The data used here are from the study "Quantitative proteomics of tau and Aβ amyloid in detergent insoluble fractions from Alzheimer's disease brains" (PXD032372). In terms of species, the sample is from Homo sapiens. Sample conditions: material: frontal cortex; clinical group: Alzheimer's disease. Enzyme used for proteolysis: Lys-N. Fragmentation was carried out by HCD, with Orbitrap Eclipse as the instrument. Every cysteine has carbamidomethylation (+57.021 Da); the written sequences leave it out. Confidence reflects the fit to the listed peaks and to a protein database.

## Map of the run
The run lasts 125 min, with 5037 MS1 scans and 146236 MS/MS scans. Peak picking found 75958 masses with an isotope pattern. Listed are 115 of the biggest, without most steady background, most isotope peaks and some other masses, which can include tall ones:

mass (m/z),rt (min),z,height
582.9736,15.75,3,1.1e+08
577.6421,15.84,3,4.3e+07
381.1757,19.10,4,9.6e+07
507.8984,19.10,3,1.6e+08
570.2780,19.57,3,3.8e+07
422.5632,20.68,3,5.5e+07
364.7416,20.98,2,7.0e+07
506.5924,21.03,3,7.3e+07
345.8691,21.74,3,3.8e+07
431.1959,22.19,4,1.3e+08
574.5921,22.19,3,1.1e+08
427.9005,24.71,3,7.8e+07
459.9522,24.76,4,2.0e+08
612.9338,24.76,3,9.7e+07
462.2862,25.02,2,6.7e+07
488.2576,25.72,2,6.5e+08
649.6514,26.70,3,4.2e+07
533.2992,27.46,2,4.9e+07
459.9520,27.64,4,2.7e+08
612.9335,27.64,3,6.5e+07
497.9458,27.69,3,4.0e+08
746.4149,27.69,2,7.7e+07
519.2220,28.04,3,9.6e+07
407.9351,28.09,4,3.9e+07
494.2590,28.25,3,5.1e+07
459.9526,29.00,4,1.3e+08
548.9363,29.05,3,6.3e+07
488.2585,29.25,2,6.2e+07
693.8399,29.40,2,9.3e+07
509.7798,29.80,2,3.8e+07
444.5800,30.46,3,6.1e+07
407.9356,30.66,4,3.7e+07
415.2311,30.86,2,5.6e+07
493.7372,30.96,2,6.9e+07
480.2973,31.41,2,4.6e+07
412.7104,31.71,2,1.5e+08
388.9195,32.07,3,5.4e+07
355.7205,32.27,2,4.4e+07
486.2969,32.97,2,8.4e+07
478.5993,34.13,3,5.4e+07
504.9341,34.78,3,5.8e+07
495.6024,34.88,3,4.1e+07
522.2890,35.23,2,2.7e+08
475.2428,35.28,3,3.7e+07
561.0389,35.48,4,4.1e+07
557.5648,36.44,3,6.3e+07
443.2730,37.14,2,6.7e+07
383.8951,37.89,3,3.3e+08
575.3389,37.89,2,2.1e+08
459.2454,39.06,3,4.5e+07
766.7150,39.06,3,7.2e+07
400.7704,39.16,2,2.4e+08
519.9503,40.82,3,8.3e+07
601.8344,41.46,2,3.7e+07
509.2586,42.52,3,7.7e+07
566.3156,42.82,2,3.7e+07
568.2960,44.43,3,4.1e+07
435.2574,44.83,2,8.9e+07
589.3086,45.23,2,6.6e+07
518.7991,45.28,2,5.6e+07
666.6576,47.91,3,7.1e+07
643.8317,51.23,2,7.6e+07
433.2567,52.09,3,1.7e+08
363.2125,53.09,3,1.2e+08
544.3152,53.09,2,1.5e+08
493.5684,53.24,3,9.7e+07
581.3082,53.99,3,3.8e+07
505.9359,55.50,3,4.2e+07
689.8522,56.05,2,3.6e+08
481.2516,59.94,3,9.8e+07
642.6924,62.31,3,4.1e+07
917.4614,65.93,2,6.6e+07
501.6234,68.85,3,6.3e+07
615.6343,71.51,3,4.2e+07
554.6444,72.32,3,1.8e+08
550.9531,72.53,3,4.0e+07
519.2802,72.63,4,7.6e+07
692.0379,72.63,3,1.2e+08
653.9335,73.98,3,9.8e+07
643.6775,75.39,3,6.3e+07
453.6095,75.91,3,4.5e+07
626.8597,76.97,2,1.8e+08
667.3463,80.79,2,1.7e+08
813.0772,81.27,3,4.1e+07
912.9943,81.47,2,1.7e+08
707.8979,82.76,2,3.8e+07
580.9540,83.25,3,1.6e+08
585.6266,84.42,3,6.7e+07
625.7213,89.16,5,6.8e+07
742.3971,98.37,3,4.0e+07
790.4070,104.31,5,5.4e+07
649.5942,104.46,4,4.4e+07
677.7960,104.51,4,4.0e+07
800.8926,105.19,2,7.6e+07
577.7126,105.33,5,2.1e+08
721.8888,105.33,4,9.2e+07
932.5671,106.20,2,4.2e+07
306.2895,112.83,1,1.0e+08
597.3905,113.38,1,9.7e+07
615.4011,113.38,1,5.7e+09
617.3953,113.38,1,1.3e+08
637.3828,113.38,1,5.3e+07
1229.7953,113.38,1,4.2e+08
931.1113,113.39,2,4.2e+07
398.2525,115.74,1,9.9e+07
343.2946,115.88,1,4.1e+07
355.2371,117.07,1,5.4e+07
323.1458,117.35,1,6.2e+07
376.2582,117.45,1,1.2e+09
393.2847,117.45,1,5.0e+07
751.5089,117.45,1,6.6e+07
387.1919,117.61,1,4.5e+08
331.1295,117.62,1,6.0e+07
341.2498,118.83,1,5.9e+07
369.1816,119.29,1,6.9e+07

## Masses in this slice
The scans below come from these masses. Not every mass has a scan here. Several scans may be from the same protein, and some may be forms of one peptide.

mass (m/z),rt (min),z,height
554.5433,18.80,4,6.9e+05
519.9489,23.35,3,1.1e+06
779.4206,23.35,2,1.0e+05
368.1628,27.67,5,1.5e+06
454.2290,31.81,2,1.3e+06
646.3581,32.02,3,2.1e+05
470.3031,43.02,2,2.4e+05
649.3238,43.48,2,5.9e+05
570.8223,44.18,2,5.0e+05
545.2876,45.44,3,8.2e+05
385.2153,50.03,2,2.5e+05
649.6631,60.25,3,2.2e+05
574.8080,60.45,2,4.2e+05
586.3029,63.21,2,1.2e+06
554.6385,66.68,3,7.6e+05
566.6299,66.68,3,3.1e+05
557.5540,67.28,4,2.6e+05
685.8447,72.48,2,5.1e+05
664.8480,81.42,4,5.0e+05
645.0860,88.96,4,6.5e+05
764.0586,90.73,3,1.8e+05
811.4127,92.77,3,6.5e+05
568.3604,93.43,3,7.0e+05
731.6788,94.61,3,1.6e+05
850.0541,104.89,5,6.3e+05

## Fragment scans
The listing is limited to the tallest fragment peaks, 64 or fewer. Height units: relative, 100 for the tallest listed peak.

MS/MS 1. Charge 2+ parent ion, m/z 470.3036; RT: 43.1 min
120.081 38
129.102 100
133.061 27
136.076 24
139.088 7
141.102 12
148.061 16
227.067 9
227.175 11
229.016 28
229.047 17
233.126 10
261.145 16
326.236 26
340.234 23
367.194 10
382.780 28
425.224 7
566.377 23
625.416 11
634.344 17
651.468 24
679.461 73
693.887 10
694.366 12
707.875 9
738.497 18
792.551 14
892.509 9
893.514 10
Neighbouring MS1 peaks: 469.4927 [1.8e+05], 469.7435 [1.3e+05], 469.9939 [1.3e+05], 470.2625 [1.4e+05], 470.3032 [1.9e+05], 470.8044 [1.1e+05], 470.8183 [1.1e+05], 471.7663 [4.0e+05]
Best hit: KRAPLLLE
Certainty: 0.45
Lower-ranked matches: KRLPALLE, probability 0.30
Different peptides fit this precursor.
Explained peaks (best match):
| m/z | ion |
|---|---|
| 679.46 | b6 |
| 651.47 | a6 |
| 340.23 | b6 2+ |
| 566.38 | b5 |
| 148.06 | y1 |
| 261.15 | y2 |
| 792.55 | b7 |

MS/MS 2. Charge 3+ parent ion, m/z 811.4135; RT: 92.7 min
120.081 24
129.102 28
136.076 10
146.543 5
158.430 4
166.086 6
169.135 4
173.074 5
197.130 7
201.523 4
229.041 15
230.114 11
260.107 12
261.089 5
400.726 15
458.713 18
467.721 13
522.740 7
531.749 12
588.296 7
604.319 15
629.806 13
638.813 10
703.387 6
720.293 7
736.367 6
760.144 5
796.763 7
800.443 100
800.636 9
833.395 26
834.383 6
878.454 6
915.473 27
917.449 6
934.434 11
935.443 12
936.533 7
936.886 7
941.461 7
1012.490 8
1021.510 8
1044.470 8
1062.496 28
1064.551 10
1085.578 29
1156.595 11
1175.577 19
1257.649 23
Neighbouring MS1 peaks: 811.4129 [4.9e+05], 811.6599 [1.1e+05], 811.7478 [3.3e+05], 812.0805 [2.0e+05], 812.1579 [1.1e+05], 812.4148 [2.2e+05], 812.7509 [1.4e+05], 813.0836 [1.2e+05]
Best hit: KACGDSTLTQITAGLDPVGRIQM
Certainty: 0.99
Explained peaks:
| m/z | ion |
|---|---|
| 800.44 | y7 |
| 1085.58 | y10 |
| 1062.50 | b10 |
| 915.47 | y8 |
| 833.40 | b8 |
| 1257.65 | y12 |
| 1175.58 | b11 |
| 458.71 | b9-H2O 2+ |
| 604.32 | y5 |
| 400.73 | y7 2+ |
| 467.72 | b9 2+ |
| 629.81 | b12-H2O 2+ |
| 260.11 | y2-H2O |
| 531.75 | b10 2+ |
| 935.44 | b9 M+1 |
| 1156.60 | y11 |
| 230.11 | internal TQ |
| 934.43 | b9 |
| 638.81 | b12 2+ |
| 1044.47 | b10-H2O |
| 1021.51 | b20 2+ |
| 588.30 | b11 2+ |
| 720.29 | b7 |
| 522.74 | b10-H2O 2+ |
| 197.13 | internal PV |
| 703.39 | y6 |
| 261.09 | y2-NH3 |
| 169.14 | internal PV-CO |

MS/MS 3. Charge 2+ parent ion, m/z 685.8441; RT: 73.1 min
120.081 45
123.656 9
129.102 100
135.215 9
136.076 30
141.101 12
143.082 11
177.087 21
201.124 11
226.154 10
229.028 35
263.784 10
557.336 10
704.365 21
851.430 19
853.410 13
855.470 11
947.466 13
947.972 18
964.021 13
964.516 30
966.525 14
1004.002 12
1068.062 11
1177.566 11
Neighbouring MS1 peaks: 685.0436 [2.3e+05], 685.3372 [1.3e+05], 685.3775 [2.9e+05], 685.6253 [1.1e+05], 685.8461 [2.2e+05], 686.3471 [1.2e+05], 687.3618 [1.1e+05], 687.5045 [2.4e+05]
Best hit: KELSVM(ox)FIETSA
Certainty: 0.90
Explained peaks:
| m/z | ion |
|---|---|
| 120.08 | F immonium |
| 964.52 | b8 |
| 704.37 | b6 |
| 177.09 | y2 |
| 851.43 | b7 |

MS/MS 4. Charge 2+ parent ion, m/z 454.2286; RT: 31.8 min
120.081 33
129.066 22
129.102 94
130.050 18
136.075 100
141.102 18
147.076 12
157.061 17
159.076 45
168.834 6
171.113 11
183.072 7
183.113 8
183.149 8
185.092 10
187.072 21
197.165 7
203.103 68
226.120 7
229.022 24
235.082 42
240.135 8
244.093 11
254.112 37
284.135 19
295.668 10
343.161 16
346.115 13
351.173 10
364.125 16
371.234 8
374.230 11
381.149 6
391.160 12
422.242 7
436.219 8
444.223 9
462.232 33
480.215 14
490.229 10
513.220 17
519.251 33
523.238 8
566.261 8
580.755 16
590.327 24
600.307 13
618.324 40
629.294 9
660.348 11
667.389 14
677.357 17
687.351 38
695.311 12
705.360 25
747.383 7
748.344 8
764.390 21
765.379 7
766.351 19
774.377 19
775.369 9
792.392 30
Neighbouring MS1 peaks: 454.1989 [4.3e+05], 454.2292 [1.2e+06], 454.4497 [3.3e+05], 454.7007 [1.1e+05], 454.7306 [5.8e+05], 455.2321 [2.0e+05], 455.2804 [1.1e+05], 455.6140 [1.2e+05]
Best hit: KFGEGVSSP
Certainty: 0.99
Explained peaks:
| m/z | ion |
|---|---|
| 203.10 | y2 |
| 618.32 | b6 |
| 687.35 | b7-H2O |
| 519.25 | b5 |
| 120.08 | F immonium |
| 462.23 | b4 |
| 792.39 | b8 |
| 705.36 | b7 |
| 590.33 | a6 |
| 764.39 | a8 |
| 774.38 | b8-H2O |
| 677.36 | a7 |
| 343.16 | internal GEGV |
| 600.31 | b6-H2O |
| 391.16 | internal FGEG |
| 244.09 | internal GEG |
| 185.09 | y2-H2O |
| 444.22 | b4-H2O |
| 775.37 | b8-NH3 |

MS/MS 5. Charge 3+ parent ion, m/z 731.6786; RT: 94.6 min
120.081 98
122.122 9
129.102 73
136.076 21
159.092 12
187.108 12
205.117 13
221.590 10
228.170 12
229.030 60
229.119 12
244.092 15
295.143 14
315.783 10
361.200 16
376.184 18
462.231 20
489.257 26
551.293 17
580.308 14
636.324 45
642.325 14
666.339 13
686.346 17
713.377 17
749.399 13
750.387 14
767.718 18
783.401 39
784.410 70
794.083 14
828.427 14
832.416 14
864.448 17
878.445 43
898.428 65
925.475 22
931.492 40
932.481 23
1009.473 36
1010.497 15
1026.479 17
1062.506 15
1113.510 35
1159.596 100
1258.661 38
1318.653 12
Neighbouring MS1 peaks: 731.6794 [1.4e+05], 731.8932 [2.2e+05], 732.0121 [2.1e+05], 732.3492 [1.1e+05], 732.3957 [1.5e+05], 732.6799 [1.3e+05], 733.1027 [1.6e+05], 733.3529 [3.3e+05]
Best hit: KFFQPTEMASQDFFQRW
Certainty: 0.99
Explained peaks:
| m/z | ion |
|---|---|
| 120.08 | F immonium |
| 898.43 | y6 |
| 636.32 | y4 |
| 878.45 | b7 |
| 783.40 | y5 |
| 1009.47 | b8 |
| 1113.51 | y8 |
| 489.26 | y3 |
| 551.29 | b4 |
| 1026.48 | y7 |
| 361.20 | y2 |
| 1062.51 | b9-H2O |
| 749.40 | b6 |
| 159.09 | W immonium |

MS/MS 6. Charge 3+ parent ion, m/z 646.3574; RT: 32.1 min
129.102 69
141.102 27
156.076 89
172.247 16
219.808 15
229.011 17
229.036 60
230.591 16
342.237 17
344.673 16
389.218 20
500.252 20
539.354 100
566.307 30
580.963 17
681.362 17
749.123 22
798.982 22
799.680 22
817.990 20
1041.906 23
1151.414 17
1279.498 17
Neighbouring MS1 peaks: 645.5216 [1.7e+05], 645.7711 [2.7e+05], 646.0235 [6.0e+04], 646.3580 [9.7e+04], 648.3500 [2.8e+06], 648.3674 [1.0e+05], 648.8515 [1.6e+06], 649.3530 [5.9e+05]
Best hit: no peptide assigned

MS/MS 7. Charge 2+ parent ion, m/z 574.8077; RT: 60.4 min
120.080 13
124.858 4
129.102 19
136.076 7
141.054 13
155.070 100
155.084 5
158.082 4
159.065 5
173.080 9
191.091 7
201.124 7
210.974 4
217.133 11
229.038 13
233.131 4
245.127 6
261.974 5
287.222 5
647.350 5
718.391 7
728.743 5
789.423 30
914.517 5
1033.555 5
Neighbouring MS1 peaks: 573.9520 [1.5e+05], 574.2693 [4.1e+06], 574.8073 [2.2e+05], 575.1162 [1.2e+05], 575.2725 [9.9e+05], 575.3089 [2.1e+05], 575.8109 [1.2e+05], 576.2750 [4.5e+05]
Best hit: KAYQGVAAPFP
Certainty: 0.90
Explained peaks:
| m/z | ion |
|---|---|
| 789.42 | b8 |
| 120.08 | F immonium |
| 718.39 | b7 |
| 136.08 | Y immonium |
| 245.13 | y2-H2O |
| 647.35 | b6 |
| 1033.56 | b10 |

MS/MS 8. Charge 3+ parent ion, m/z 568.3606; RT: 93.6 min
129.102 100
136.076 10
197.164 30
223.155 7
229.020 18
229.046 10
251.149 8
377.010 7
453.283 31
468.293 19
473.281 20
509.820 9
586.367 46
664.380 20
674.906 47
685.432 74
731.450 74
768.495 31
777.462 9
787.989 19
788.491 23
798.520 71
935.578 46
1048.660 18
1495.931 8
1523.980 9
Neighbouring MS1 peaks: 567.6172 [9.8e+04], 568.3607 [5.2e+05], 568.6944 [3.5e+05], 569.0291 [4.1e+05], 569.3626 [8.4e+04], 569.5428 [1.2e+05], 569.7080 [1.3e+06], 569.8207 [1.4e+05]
Best hit: KILGGSVLHLVLALRGG
Certainty: 0.99
Explained peaks:
| m/z | ion |
|---|---|
| 731.45 | y15 2+ |
| 685.43 | y7 |
| 798.52 | y8 |
| 674.91 | y14 2+ |
| 935.58 | y9 |
| 586.37 | y6 |
| 768.50 | b8 |
| 453.28 | b9 2+ |
| 788.49 | y16 2+ M+1 |
| 473.28 | y5 |
| 787.99 | y16 2+ |
| 468.29 | y9 2+ |
| 1048.66 | y10 |
| 509.82 | b10 2+ |
| 251.15 | internal LH |
| 223.16 | internal LH-CO |

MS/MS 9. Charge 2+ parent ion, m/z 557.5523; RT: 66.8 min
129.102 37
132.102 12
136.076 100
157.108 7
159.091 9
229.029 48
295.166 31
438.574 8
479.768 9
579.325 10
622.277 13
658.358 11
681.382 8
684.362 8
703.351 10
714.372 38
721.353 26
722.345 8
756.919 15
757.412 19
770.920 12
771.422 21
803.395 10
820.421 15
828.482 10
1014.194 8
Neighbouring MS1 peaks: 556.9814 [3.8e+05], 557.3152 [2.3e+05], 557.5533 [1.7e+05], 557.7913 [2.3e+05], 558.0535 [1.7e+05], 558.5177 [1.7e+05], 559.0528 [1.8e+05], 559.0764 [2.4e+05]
Best hit: no confident match

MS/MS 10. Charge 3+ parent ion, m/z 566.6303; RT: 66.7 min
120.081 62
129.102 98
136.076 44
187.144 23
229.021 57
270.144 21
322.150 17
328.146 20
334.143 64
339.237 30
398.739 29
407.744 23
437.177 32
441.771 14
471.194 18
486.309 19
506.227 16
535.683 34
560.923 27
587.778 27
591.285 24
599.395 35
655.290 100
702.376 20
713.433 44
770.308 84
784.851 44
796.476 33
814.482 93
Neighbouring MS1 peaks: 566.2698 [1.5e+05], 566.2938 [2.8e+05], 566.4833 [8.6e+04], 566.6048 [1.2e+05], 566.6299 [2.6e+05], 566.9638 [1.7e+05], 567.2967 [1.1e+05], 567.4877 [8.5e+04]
Best hit: KPIFLNTIDPSHPM(ox)A via the M+1 peak
Certainty: 0.99
Explained peaks:
| m/z | ion |
|---|---|
| 655.29 | y6 |
| 814.48 | b7 |
| 770.31 | y7 |
| 334.14 | y3 |
| 120.08 | F immonium |
| 713.43 | b6 |
| 599.40 | b5 |
| 796.48 | b7-H2O |
| 437.18 | internal DPSH |
| 339.24 | b3 |
| 398.74 | b7-H2O 2+ |
| 591.29 | y6-CH4SO |
| 407.74 | b7 2+ |
| 270.14 | y3-CH4SO |
| 328.15 | y6 2+ |
| 486.31 | b4 |
| 471.19 | y4 |
| 322.15 | internal PSH |

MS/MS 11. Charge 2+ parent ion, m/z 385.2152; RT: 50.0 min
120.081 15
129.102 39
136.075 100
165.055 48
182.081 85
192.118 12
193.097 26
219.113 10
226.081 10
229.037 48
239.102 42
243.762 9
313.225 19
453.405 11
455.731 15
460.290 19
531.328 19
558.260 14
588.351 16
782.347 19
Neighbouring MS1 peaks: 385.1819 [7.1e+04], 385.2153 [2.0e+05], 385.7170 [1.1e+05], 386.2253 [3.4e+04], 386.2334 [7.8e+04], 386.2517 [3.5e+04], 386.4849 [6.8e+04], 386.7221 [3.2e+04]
Best hit: KAIFAGY
Certainty: 0.99
Explained peaks:
| m/z | ion |
|---|---|
| 136.08 | Y immonium |
| 182.08 | y1 |
| 239.10 | y2 |
| 313.23 | b3 |
| 531.33 | b5 |
| 460.29 | b4 |
| 588.35 | b6 |
| 120.08 | F immonium |
| 219.11 | internal FA |

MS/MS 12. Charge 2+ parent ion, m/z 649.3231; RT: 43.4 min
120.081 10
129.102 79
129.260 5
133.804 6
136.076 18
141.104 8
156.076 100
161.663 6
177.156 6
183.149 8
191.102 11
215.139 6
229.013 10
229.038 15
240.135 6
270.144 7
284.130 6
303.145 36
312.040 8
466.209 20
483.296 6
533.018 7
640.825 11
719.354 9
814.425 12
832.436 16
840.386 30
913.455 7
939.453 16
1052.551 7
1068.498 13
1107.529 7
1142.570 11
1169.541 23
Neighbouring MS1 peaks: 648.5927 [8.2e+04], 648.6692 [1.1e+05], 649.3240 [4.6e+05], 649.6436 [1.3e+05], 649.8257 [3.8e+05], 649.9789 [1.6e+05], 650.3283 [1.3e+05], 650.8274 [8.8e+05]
Best hit: KTEVSSSIYFH
Certainty: 0.99
Explained peaks:
| m/z | ion |
|---|---|
| 156.08 | y1 |
| 303.15 | y2 |
| 840.39 | y7 |
| 1169.54 | y10 |
| 466.21 | y3 |
| 136.08 | Y immonium |
| 939.45 | y8 |
| 832.44 | b8 |
| 1068.50 | y9 |
| 814.43 | b8-H2O |
| 1142.57 | b10 |
| 120.08 | F immonium |
| 719.35 | b7 |

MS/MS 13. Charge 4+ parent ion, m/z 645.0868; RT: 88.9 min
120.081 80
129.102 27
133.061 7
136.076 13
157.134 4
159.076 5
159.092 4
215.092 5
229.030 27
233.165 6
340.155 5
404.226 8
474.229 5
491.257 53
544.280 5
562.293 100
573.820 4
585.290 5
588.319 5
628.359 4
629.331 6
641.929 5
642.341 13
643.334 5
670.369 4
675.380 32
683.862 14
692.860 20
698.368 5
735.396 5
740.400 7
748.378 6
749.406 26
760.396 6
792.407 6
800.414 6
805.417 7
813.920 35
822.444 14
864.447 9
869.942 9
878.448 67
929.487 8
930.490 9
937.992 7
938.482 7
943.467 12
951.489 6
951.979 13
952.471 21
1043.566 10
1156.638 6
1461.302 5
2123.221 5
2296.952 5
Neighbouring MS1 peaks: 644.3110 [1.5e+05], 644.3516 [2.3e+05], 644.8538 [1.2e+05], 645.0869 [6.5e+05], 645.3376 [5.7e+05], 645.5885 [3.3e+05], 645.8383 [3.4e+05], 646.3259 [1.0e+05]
Best hit: KNVDTNQDRLVTLEEFLASTQR
Certainty: 0.90
Explained peaks:
| m/z | ion |
|---|---|
| 562.29 | y5 |
| 120.08 | F immonium |
| 878.45 | b15 2+ |
| 491.26 | y4 |
| 813.92 | b14 2+ |
| 675.38 | y6 |
| 749.41 | b13 2+ |
| 692.86 | b12 2+ |
| 683.86 | b12-H2O 2+ |
| 822.44 | y7 |
| 642.34 | b11 2+ |
| 951.98 | b16 2+ |
| 943.47 | b16-NH3 2+ |
| 869.94 | b15-NH3 2+ |
| 404.23 | y3 |
| 805.42 | y7-NH3 |
| 740.40 | b13-H2O 2+ |
| 951.49 | y8 |
| 544.28 | y5-H2O |
| 474.23 | y4-NH3 |
| 159.08 | internal AS |

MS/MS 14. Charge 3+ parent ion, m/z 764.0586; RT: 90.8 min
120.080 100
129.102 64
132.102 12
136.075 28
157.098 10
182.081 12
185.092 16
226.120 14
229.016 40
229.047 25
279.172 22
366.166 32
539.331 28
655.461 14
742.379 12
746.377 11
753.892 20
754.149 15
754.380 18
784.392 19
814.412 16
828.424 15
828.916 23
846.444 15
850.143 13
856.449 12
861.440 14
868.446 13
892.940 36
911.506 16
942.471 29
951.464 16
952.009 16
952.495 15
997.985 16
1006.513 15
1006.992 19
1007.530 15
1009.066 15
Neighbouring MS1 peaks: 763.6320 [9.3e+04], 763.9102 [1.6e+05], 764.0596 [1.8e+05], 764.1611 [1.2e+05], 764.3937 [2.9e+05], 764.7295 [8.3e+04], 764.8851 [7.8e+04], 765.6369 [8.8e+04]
Best hit: KKDPDMVKDIINEEEVQFL
Certainty: 0.90
Explained peaks:
| m/z | ion |
|---|---|
| 120.08 | F immonium |
| 129.10 | b2 2+ |
| 892.94 | b15 2+ |
| 942.47 | b16 2+ |
| 279.17 | y2 |
| 814.41 | b7 |
| 951.46 | y16-NH3 2+ |
| 997.99 | b17-NH3 2+ |
| 1006.51 | b17 2+ |
| 828.42 | b14 2+ |
| 132.10 | y1 |
| 746.38 | y6-H2O |

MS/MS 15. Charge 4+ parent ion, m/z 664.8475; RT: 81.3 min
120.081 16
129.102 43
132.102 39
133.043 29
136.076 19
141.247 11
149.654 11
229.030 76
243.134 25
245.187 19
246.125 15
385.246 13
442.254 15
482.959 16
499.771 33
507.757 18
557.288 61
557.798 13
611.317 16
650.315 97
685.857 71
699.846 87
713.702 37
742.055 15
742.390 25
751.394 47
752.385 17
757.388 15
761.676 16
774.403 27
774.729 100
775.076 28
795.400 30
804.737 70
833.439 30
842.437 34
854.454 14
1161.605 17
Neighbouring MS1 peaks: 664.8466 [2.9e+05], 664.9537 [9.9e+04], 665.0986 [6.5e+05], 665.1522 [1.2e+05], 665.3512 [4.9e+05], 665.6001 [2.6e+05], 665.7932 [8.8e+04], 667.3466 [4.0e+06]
Best hit: KRVRLDDDDEGVPSSALREICLL
Certainty: 0.90
Explained peaks:
| m/z | ion |
|---|---|
| 650.32 | b11 2+ |
| 699.85 | b12 2+ |
| 804.74 | b21 3+ |
| 557.29 | b9 2+ |
| 751.39 | b20 3+ |
| 132.10 | y1 |
| 713.70 | b19 3+ |
| 842.44 | b22 3+ |
| 499.77 | b8 2+ |
| 133.04 | C(cam) immonium |
| 243.13 | internal EI |
| 245.19 | y2 |
| 442.25 | b7 2+ |

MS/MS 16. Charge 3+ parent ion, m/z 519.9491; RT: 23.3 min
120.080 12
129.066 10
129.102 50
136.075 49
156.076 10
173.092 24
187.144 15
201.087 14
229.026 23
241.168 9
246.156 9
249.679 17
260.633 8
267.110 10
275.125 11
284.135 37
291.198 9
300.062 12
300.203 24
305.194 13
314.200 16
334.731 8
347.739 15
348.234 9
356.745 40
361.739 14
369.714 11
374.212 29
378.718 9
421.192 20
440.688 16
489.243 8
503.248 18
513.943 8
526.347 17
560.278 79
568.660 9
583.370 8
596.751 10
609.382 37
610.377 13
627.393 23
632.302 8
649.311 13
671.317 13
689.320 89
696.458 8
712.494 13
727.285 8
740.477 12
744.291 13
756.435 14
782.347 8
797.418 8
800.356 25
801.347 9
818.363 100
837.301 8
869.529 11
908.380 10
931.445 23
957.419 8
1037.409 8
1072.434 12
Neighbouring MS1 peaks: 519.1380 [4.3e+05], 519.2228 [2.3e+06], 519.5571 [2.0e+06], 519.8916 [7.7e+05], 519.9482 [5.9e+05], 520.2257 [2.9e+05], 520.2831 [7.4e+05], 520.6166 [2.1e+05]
Best hit: KRQITIEEGEQRA
Certainty: 0.99
Explained peaks:
| m/z | ion |
|---|---|
| 818.36 | y7 |
| 689.32 | y6 |
| 560.28 | y5 |
| 609.38 | b5-H2O |
| 374.21 | y3 |
| 800.36 | y7-H2O |
| 627.39 | b5 |
| 931.45 | y8 |
| 526.35 | b4 |
| 314.20 | b5 2+ |
| 361.74 | b6-H2O 2+ |
| 305.19 | b5-H2O 2+ |
| 740.48 | b6 |
| 246.16 | y2 |
| 513.94 | precursor-H2O 3+ |

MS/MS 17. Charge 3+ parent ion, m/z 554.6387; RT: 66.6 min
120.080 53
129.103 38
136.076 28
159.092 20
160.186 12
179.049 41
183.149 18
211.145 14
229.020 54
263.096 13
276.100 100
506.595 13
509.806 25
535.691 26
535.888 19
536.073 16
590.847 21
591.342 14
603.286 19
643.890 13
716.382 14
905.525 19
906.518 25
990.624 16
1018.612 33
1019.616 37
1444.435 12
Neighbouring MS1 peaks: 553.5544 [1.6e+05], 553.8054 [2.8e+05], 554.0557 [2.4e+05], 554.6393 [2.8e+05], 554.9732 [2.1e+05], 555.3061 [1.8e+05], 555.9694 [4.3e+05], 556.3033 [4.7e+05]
Best hit: KPRESPPLLPLGTPC
Certainty: 0.90
Explained peaks:
| m/z | ion |
|---|---|
| 276.10 | y2 |
| 179.05 | y1 |
| 1019.62 | b9 M+1 |
| 1018.61 | b9 |
| 509.81 | b9 2+ |
| 905.53 | b8 |

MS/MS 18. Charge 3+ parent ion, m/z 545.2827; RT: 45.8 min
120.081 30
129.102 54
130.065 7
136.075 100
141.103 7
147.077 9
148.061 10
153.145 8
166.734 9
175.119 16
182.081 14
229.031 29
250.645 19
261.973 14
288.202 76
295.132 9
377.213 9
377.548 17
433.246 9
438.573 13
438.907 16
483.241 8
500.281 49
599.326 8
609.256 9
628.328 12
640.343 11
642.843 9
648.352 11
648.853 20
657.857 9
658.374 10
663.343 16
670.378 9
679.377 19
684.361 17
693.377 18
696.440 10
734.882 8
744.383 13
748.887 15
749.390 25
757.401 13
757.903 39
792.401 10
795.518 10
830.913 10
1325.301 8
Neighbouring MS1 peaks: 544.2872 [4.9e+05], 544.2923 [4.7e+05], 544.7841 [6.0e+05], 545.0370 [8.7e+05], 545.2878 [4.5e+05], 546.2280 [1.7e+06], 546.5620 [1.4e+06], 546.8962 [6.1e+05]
Best hit: no peptide assigned

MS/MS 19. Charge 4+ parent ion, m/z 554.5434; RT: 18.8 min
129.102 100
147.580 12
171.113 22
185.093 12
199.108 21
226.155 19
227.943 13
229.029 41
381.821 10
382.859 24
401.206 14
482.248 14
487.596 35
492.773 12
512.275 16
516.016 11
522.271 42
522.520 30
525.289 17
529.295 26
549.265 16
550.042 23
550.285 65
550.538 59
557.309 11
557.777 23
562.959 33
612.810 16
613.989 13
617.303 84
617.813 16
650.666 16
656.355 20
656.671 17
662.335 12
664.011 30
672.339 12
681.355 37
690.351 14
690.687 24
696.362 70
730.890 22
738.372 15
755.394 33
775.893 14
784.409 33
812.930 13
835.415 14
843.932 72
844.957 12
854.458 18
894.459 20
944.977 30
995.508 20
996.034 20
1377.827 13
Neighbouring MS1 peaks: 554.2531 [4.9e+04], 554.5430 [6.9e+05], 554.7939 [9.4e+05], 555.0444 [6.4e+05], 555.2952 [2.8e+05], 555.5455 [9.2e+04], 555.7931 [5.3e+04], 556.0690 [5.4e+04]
Best hit: unknown

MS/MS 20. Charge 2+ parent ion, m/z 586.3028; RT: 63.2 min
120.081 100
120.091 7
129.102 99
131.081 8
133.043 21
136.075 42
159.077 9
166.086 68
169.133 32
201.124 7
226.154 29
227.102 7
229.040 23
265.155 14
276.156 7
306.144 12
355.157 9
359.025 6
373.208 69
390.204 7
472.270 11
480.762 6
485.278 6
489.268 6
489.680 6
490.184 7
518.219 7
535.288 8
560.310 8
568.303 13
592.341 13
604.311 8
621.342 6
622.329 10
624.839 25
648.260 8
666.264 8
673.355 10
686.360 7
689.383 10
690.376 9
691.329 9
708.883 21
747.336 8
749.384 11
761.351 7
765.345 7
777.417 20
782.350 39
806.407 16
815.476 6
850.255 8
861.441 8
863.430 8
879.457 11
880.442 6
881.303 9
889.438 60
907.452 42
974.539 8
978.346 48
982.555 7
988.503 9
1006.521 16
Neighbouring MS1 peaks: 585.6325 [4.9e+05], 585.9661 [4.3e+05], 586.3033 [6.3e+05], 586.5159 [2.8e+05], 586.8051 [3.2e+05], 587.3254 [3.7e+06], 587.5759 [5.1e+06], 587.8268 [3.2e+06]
Best hit: KIGEGTYGTVF
Certainty: 0.99
Explained peaks:
| m/z | ion |
|---|---|
| 120.08 | F immonium |
| 166.09 | y1 |
| 889.44 | b9-H2O |
| 136.08 | Y immonium |
| 907.45 | b9 |
| 806.41 | b8 |
| 1006.52 | b10 |
| 265.16 | y2 |
| 568.30 | b6-H2O |
| 749.38 | b7 |
| 879.46 | a9 |
| 988.50 | b10-H2O |
Probable co-eluting peptide: KSFTASCPVSAFVPKE (3+, m/z 585.63): y2 276.16, y3 373.21, b5 535.29, y7 777.42, b7 782.35

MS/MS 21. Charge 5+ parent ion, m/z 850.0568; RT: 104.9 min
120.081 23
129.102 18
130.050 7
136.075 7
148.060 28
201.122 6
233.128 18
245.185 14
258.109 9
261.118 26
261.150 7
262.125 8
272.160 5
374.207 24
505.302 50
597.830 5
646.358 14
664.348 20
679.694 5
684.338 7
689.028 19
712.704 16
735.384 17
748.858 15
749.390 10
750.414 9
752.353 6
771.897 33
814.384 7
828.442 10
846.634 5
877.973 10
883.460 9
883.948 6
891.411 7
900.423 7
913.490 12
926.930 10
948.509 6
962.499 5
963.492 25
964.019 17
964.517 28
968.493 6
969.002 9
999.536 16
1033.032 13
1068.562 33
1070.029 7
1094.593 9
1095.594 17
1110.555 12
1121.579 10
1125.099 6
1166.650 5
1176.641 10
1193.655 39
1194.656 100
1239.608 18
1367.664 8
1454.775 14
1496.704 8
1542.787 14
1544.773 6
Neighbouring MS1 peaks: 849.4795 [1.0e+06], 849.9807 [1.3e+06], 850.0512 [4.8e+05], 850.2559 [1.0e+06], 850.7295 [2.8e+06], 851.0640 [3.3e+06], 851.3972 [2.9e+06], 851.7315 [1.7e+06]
Best hit: KAQTAPNKDVQREIADLGEALATAVIPQWQKDELRETL
Certainty: 0.60
Explained peaks:
| m/z | ion |
|---|---|
| 771.90 | y12 2+ |
| 1068.56 | b20 2+ |
| 964.52 | y16 2+ M+1 |
| 689.03 | b19 3+ |
| 964.02 | y16 2+ |
| 999.54 | y17 2+ |
| 712.70 | b20 3+ |
| 1542.79 | y12 |
| 1033.03 | b19 2+ |
| 913.49 | y15 2+ |
| 877.97 | y14 2+ |
| 828.44 | y13 2+ |
| 258.11 | internal GEA |
| 883.46 | b16 2+ |
| 1125.10 | b21 2+ |
| 272.16 | internal TAV |

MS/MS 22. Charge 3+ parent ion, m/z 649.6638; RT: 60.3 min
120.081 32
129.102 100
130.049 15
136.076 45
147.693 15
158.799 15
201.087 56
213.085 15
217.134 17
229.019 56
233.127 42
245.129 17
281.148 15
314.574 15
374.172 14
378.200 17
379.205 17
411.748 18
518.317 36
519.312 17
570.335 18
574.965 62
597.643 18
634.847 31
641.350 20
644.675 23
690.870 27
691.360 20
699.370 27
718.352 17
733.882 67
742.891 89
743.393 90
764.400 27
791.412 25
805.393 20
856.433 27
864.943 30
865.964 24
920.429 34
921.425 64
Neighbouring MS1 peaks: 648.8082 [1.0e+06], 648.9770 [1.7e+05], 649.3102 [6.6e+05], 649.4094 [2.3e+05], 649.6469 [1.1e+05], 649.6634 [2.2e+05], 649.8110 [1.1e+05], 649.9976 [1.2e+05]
Best hit: KAQTGPLRSSLEESPFEA
Certainty: 0.90
Explained peaks:
| m/z | ion |
|---|---|
| 743.39 | b14 2+ M+1 |
| 742.89 | b14 2+ |
| 733.88 | b14-H2O 2+ |
| 921.43 | y8 |
| 201.09 | y2-H2O |
| 120.08 | F immonium |
| 634.85 | b12 2+ |
| 864.94 | b16 2+ |
| 690.87 | b13-NH3 2+ |
| 699.37 | b13 2+ |
| 856.43 | b16-NH3 2+ |
| 791.41 | b15 2+ |
| 570.34 | b11 2+ |
| 374.17 | internal PFE |

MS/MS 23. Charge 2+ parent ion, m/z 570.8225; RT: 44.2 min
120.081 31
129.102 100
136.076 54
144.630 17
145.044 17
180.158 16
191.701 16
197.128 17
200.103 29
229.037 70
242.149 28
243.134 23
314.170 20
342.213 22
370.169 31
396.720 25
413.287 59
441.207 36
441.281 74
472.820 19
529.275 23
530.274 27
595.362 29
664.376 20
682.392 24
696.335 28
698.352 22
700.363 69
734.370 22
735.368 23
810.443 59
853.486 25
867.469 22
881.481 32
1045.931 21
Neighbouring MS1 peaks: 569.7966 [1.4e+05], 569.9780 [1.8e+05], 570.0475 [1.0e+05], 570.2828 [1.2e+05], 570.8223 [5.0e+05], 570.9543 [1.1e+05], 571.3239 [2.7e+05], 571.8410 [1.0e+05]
Best hit: KVNVPGSQAQL
Certainty: 0.99
Explained peaks:
| m/z | ion |
|---|---|
| 441.28 | b4 |
| 700.36 | y7 |
| 810.44 | b8 |
| 413.29 | a4 |
| 441.21 | internal PGSQA |
| 881.48 | b9 |
| 370.17 | internal PGSQ |
| 595.36 | b6 |
| 242.15 | y2-H2O |
| 396.72 | b8-H2O 2+ |
| 853.49 | a9 |
| 682.39 | b7 |
| 243.13 | y2-NH3 |
| 342.21 | b3 |
| 664.38 | b7-H2O |
| 314.17 | y3-NH3 |

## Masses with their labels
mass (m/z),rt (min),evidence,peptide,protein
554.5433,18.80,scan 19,not assigned,-
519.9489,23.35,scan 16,KRQITIEEGEQRA,RAB6B
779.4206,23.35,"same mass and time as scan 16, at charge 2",KRQITIEEGEQRA,RAB6B
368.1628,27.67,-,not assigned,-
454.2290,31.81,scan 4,KFGEGVSSP,VGF
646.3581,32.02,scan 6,not assigned,-
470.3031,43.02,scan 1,KRAPLLLE (only a guess),-
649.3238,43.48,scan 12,KTEVSSSIYFH,GPR37L1
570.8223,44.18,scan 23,KVNVPGSQAQL,NUCB1
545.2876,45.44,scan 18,not assigned,-
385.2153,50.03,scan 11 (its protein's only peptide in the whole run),KAIFAGY,RPL35A (rests on one peptide)
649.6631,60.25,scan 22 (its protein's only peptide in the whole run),KAQTGPLRSSLEESPFEA,MDP1 (rests on one peptide)
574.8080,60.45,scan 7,KAYQGVAAPFP,VGF
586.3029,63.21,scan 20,KIGEGTYGTVF,CDK5
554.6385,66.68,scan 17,KPRESPPLLPLGTPC,GPR37L1
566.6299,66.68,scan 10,KPIFLNTIDPSHPM(ox)A via the M+1 peak,AARS1
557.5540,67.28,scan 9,not assigned,-
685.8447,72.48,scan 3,KELSVM(ox)FIETSA,RAB6B
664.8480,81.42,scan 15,KRVRLDDDDEGVPSSALREICLL,CDK5
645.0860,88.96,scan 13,KNVDTNQDRLVTLEEFLASTQR,NUCB1
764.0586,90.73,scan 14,KKDPDMVKDIINEEEVQFL,AARS1
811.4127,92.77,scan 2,KACGDSTLTQITAGLDPVGRIQM,GNB2
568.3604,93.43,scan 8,KILGGSVLHLVLALRGG,NEDD8
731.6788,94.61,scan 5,KFFQPTEMASQDFFQRW,AP2A2
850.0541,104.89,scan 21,KAQTAPNKDVQREIADLGEALATAVIPQWQKDELRETL (uncertain),"AARS1, if the peptide is right"

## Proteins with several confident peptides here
- Scans 3 and 16: 2 peptides of Ras-related protein Rab-6B (RAB6B, Q9NRW1). These scans cover residues 133-157 of its 208 residues.
- Scans 4 and 7: 2 peptides of Neurosecretory protein VGF (VGF, O15240). These scans cover residues 246-254 and 267-277 of its 615 residues.
- Scans 10 and 14: 2 peptides of Alanine--tRNA ligase, cytoplasmic (AARS1, P49588). These scans cover residues 50-64 and 365-383 of its 968 residues. Scan 21 may belong here too.
- Scans 12 and 17: 2 peptides of G-protein coupled receptor 37-like 1 (GPR37L1, O60883). These scans cover residues 456-481 of its 481 residues.
- Scans 13 and 23: 2 peptides of Nucleobindin-1 (NUCB1, Q02818). These scans cover residues 218-228 and 302-323 of its 461 residues.
- Scans 15 and 20: 2 peptides of Cyclin-dependent kinase 5 (CDK5, Q00535). These scans cover residues 9-19 and 33-55 of its 292 residues.